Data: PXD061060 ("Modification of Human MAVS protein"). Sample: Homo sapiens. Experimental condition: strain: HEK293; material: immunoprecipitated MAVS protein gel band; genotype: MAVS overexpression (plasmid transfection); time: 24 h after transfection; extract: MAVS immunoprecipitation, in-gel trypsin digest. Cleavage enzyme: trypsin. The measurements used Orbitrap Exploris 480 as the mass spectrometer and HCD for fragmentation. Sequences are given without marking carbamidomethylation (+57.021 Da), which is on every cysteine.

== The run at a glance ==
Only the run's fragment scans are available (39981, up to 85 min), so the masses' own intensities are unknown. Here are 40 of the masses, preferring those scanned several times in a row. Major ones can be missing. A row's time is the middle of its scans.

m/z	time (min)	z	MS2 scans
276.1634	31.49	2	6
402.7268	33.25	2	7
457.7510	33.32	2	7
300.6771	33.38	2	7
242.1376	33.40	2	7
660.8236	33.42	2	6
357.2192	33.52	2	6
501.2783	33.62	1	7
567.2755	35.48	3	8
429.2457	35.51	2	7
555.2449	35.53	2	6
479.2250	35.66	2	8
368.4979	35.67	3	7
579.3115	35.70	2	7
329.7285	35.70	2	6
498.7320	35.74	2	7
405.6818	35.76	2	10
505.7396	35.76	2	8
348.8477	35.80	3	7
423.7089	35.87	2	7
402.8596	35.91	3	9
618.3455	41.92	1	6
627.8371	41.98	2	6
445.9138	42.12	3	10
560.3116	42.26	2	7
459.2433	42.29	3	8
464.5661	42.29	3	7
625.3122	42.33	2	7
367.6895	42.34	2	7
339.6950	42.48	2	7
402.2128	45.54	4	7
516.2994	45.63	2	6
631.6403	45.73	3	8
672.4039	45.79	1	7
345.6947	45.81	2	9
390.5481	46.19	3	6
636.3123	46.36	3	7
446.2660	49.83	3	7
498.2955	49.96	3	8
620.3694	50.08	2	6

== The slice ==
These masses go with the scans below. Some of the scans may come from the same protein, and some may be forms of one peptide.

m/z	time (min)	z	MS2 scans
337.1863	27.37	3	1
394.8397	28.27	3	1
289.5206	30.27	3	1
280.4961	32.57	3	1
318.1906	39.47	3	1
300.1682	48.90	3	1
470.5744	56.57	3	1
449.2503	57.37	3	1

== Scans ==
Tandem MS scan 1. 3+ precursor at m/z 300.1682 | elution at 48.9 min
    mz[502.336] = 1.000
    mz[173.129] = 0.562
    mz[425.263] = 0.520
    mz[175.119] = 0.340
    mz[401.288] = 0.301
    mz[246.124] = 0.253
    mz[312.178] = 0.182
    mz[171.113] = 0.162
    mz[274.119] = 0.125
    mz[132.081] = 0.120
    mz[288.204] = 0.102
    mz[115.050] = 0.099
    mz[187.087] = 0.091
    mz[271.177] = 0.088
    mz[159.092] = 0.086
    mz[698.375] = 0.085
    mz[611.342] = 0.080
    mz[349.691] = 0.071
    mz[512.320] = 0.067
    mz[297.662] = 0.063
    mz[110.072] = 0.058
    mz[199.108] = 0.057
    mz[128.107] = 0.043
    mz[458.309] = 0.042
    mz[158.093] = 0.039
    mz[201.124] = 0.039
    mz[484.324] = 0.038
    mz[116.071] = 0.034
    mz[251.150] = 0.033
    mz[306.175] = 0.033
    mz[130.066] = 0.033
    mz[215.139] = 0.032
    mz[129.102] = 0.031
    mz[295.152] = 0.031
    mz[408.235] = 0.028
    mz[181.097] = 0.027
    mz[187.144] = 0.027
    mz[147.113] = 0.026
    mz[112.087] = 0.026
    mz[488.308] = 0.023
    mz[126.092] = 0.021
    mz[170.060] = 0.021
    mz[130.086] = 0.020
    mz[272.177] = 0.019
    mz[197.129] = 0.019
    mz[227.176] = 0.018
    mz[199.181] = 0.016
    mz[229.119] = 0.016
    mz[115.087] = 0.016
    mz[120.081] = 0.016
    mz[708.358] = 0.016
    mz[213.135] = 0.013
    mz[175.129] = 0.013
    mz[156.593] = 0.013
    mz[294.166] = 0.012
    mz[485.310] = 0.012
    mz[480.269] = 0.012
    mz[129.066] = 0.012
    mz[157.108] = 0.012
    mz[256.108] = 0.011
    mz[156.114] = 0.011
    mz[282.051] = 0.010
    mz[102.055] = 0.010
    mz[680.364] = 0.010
First choice: SLSWLHR (99%)
Protein: Gem-associated protein 4 (GEMIN4, P57678)
Interpreted peaks:
ion	m/z
y1	175.12
y2	312.18
y2(2+)	156.59
y3	425.26
y3(2+)	213.14
y4	611.34
y4(2+)	306.18
y5	698.38
y5(2+)	349.69
b2	201.12
y1-18	157.11
y1-17	158.09
y2-17	295.15
y3-17	408.24
y4-17(2+)	297.66
y5-18	680.36
a2	173.13
precursor-18(3+)	294.17
internal-SW-28	246.12
internal-LH	251.15
internal-SW-18	256.11
internal-SW	274.12
immonium H	110.07
immonium R-17	112.09
immonium W	159.09

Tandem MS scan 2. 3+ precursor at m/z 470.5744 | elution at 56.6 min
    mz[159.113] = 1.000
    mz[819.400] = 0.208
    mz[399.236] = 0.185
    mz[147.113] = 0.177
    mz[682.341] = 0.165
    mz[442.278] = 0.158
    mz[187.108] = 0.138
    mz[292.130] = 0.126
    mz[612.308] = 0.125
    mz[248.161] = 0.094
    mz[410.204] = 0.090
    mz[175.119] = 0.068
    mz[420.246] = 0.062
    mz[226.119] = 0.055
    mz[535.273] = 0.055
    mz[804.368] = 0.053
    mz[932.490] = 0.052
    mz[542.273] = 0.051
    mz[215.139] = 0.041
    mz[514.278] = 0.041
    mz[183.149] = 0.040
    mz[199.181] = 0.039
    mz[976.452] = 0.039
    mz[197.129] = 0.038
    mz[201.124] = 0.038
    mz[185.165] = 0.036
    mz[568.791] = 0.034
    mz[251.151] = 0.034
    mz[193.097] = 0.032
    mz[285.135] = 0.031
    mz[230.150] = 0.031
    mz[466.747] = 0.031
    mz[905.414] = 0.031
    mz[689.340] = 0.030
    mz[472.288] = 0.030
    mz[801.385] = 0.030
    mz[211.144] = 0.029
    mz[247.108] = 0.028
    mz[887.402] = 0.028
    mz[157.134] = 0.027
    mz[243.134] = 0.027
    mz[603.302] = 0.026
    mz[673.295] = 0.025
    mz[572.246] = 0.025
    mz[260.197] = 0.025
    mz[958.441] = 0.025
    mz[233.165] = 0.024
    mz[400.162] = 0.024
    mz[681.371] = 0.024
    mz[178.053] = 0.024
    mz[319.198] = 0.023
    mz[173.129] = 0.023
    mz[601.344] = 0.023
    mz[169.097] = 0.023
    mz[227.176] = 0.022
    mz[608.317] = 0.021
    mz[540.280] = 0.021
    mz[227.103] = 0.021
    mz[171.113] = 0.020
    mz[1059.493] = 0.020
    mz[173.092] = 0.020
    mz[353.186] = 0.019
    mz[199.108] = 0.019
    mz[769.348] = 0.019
First choice: SVSGFLHFDTATK (99%)
Protein: Nuclear pore complex protein Nup205 (NUP205, Q92621)
Interpreted peaks:
ion	m/z
y1	147.11
y2	248.16
y3	319.20
y4	420.25
y5	535.27
y6	682.34
y7	819.40
y7(2+)	410.20
y8	932.49
y8(2+)	466.75
y9(2+)	540.28
y10(2+)	568.79
y11(2+)	612.31
b2	187.11
y2-18	230.15
y7-18	801.39
y11-18(2+)	603.30
b2-18	169.10
a2	159.11
internal-TA	173.09
internal-LH	251.15
internal-HF	285.14
internal-SGF	292.13
internal-HFD	400.16

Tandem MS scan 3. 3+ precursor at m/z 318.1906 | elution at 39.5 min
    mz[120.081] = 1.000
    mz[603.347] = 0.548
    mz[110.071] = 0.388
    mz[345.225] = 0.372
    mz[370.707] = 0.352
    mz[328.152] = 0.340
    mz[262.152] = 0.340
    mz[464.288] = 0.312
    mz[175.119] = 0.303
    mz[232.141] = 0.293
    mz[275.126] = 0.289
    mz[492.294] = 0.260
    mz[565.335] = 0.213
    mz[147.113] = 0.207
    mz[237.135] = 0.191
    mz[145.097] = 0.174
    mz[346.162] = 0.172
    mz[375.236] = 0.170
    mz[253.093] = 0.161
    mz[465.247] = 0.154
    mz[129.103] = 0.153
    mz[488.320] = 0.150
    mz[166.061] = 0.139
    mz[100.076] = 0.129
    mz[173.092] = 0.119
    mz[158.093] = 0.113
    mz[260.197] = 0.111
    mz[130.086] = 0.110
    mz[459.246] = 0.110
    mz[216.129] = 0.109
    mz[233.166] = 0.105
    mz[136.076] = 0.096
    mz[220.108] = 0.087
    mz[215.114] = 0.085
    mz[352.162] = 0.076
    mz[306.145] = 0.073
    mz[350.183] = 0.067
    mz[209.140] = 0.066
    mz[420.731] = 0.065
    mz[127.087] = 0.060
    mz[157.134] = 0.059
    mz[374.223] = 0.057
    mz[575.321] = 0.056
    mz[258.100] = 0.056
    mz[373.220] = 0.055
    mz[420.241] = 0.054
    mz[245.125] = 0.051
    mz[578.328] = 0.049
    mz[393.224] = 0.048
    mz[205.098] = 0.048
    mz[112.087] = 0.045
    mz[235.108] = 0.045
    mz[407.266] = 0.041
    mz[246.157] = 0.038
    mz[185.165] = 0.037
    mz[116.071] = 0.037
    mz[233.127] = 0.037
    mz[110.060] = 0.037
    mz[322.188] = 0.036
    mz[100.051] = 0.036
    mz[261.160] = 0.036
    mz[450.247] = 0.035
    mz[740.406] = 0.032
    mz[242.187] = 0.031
First choice: IVHDLISR (99%)
Protein: MMS19 nucleotide excision repair protein homolog (MMS19, Q96T76)
Interpreted peaks:
ion	m/z
y1	175.12
y2	262.15
y3	375.24
y4	488.32
y5	603.35
y6	740.41
y6(2+)	370.71
y7(2+)	420.24
b4	465.25
b4(2+)	233.13
b5	578.33
y1-17	158.09
y2-17	245.13
a2	185.17
internal-VHD	352.16
immonium H	110.07
immonium R-17	112.09

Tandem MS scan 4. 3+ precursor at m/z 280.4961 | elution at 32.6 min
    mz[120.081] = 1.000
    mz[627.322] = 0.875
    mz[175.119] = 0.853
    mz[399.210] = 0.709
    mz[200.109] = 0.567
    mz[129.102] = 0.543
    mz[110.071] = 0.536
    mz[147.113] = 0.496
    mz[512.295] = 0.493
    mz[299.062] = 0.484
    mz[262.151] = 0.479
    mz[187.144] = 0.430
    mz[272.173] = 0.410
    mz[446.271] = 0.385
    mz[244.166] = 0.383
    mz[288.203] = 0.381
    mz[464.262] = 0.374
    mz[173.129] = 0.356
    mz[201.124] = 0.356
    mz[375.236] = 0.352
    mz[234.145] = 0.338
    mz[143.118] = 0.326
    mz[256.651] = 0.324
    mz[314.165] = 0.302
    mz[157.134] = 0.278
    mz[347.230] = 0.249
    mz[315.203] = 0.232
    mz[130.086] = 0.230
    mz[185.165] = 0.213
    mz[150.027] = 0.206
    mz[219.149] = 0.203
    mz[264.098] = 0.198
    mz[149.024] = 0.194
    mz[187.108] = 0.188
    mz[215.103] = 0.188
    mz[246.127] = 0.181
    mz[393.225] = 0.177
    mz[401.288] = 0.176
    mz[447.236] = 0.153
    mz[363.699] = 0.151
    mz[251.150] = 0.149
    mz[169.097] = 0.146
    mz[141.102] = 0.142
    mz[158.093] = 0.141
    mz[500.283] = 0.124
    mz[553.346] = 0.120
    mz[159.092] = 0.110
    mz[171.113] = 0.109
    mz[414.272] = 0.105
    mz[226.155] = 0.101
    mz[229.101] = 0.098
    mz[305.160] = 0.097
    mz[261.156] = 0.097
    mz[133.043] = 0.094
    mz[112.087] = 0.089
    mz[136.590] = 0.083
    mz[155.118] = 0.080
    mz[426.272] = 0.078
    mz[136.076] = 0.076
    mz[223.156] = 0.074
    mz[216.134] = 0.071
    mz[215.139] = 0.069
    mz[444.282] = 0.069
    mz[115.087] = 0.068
First choice: IVDLHSR (99%)
Protein: DNA replication licensing factor MCM6 (MCM6, Q14566)
Interpreted peaks:
ion	m/z
y1	175.12
y2	262.15
y3	399.21
y3(2+)	200.11
y4	512.30
y4(2+)	256.65
y5	627.32
y5(2+)	314.17
y6(2+)	363.70
y1-17	158.09
y5-18(2+)	305.16
a2	185.17
immonium H	110.07
immonium R-17	112.09

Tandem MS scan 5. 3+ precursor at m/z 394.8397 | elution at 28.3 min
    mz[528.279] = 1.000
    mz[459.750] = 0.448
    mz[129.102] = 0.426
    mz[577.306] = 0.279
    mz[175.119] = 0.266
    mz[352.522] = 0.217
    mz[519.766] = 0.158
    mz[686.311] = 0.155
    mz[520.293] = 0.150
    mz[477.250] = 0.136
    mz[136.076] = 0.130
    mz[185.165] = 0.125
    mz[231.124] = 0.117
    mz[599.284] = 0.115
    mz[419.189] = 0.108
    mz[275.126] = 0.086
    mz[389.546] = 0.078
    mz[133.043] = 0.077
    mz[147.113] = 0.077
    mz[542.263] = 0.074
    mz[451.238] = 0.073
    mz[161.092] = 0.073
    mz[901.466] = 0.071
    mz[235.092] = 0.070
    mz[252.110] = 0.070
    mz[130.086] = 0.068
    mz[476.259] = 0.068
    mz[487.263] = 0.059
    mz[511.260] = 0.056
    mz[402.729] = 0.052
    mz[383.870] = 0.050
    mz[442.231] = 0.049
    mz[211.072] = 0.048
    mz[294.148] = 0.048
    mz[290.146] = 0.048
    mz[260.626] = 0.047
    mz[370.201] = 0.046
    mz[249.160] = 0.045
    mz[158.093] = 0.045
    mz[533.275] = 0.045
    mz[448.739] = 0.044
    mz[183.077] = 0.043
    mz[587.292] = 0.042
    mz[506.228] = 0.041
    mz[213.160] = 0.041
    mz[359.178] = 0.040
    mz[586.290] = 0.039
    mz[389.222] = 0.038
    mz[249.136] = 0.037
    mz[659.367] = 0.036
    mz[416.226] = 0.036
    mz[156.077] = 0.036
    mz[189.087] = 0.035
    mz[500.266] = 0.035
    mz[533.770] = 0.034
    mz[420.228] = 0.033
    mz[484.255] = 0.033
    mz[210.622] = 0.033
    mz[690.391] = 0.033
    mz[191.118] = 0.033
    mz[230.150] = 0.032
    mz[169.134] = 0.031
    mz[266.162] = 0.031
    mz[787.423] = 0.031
First choice: HHLCEPDM(ox)K (90%)
Protein: MMS19 nucleotide excision repair protein homolog (MMS19, Q96T76)
Interpreted peaks:
ion	m/z
y1	147.11
y2	294.15
y4	506.23
b2	275.13
y1-18	129.10
y1-17	130.09
y2-64	230.15
y4-64	442.23
b3-18	370.20
immonium C(cam)	133.04

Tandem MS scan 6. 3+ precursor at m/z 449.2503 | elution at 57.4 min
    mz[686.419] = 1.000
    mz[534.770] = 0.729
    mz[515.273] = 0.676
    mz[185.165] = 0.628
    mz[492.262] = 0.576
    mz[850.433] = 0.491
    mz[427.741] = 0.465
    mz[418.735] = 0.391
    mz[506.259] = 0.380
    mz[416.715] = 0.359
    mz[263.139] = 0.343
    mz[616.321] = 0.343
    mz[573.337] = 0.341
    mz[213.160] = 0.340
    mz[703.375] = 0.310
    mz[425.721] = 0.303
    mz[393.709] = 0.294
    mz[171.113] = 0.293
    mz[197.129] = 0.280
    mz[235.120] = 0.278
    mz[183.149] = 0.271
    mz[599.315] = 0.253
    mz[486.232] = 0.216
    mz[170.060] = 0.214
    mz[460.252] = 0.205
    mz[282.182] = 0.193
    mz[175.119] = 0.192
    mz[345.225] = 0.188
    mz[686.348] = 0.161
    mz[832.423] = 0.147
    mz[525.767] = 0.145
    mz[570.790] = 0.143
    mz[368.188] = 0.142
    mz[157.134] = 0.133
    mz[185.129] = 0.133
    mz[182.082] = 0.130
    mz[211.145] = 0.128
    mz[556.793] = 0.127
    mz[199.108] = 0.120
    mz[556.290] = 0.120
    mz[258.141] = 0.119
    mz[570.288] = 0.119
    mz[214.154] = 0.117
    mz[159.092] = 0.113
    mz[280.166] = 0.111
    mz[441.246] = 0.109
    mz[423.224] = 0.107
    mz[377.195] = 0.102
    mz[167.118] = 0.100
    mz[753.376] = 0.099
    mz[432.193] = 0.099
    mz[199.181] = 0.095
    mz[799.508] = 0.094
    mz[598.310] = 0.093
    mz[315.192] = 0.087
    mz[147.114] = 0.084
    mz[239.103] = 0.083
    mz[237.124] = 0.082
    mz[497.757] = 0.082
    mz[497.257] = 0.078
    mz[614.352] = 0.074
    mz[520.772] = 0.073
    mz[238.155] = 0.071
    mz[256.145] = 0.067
First choice: TPLAIPHTPWGR (99%)
Protein: Protein phosphatase 1 regulatory subunit 15A (PPP1R15A, O75807)
Interpreted peaks:
ion	m/z
y1	175.12
y4	515.27
y4(2+)	258.14
y5	616.32
y6	753.38
y6(2+)	377.20
y7	850.43
y7(2+)	425.72
b2	199.11
y5-18	598.31
y6-18(2+)	368.19
y7-18	832.42
y7-18(2+)	416.72
a2	171.11
internal-PLA	282.18
immonium W	159.09

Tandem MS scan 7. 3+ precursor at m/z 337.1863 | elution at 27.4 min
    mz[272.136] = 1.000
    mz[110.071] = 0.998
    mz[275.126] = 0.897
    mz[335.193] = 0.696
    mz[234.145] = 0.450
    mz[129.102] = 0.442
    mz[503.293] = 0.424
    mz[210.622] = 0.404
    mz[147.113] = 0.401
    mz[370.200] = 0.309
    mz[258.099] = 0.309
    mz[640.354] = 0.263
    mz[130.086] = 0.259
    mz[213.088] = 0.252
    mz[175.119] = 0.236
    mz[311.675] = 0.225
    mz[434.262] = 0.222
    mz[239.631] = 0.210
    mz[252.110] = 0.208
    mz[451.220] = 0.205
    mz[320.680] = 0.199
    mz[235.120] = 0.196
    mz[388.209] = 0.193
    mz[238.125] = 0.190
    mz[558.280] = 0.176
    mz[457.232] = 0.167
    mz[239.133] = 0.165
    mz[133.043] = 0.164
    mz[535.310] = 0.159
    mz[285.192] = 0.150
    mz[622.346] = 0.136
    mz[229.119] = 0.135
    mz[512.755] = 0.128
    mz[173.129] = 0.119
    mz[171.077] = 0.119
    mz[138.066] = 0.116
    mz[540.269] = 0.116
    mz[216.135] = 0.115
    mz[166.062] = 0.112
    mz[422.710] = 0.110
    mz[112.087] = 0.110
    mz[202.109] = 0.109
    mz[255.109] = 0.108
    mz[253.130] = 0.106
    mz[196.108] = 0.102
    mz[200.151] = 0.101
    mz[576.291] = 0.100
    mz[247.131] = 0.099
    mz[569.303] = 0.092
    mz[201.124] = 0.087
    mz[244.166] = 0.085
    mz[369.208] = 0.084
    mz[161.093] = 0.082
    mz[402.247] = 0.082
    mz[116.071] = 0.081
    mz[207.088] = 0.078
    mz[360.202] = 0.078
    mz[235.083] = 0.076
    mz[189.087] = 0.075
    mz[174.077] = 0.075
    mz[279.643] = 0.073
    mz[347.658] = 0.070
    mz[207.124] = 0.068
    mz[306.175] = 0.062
First choice: HHLSTVTSK (99%)
Protein: Protein zwilch homolog (ZWILCH, Q9H900)
Interpreted peaks:
ion	m/z
y1	147.11
y2	234.15
y3	335.19
y4	434.26
y5	535.31
y6	622.35
y6(2+)	311.68
b2	275.13
b2(2+)	138.07
b3	388.21
b4(2+)	238.13
b5	576.29
y1-18	129.10
y1-17	130.09
y2-18	216.14
b3-18	370.20
b4-18	457.23
b4-18(2+)	229.12
b5-18	558.28
b5-18(2+)	279.64
a2	247.13
internal-ST-28	161.09
internal-ST-18	171.08
internal-LS-28	173.13
internal-ST	189.09
internal-LS	201.12
immonium H	110.07

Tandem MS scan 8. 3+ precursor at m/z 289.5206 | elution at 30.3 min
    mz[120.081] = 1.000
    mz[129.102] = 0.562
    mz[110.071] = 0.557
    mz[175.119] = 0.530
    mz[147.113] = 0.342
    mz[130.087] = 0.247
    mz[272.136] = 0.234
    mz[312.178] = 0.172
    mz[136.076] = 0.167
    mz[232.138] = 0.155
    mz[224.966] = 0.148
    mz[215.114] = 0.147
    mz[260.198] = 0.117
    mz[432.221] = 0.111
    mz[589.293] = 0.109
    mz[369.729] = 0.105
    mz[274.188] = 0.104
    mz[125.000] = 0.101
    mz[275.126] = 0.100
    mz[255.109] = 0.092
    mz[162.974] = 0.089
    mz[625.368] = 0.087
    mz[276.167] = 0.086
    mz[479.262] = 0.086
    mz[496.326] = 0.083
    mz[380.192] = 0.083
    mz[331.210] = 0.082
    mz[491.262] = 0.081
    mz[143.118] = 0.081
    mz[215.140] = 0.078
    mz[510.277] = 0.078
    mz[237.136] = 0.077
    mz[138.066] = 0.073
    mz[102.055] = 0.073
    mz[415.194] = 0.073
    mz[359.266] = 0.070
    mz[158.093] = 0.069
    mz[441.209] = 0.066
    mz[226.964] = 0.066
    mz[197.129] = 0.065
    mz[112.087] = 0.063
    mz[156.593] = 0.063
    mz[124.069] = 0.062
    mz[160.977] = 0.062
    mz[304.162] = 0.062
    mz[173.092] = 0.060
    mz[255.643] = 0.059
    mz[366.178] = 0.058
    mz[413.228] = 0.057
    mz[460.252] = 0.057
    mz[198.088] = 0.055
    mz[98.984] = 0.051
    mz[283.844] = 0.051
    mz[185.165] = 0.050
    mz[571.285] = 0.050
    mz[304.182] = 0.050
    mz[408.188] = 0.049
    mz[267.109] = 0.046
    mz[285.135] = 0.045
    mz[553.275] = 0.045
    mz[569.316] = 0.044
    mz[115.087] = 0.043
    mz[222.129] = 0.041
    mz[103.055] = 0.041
First choice: KLEHVIK (99%)
Protein: Cyclin-T1 (CCNT1, O60563) (or a close relative)
Interpreted peaks:
ion	m/z
y1	147.11
y2	260.20
y3	359.27
y4	496.33
y5	625.37
y6(2+)	369.73
b5(2+)	304.18
y1-18	129.10
y1-17	130.09
b4-17	491.26
precursor-17(3+)	283.84
internal-EHV	366.18
internal-LEH	380.19
internal-LEHV	479.26
immonium E	102.06
immonium H	110.07

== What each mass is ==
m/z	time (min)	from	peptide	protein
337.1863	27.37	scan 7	HHLSTVTSK	ZWILCH
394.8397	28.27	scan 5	HHLCEPDM(ox)K	MMS19
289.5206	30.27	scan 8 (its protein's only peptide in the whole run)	KLEHVIK	CCNT1 (or a close relative) (rests on one peptide)
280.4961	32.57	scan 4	IVDLHSR	MCM6
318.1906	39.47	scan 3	IVHDLISR	MMS19
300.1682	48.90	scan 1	SLSWLHR	GEMIN4
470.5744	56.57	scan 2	SVSGFLHFDTATK	NUP205
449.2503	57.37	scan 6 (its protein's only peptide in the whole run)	TPLAIPHTPWGR	PPP1R15A (rests on one peptide)

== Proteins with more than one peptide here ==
- Scans 3 and 5: 2 peptides of MMS19 nucleotide excision repair protein homolog (MMS19, Q96T76). These scans cover residues 196-203 and 358-366 of its 1030 residues.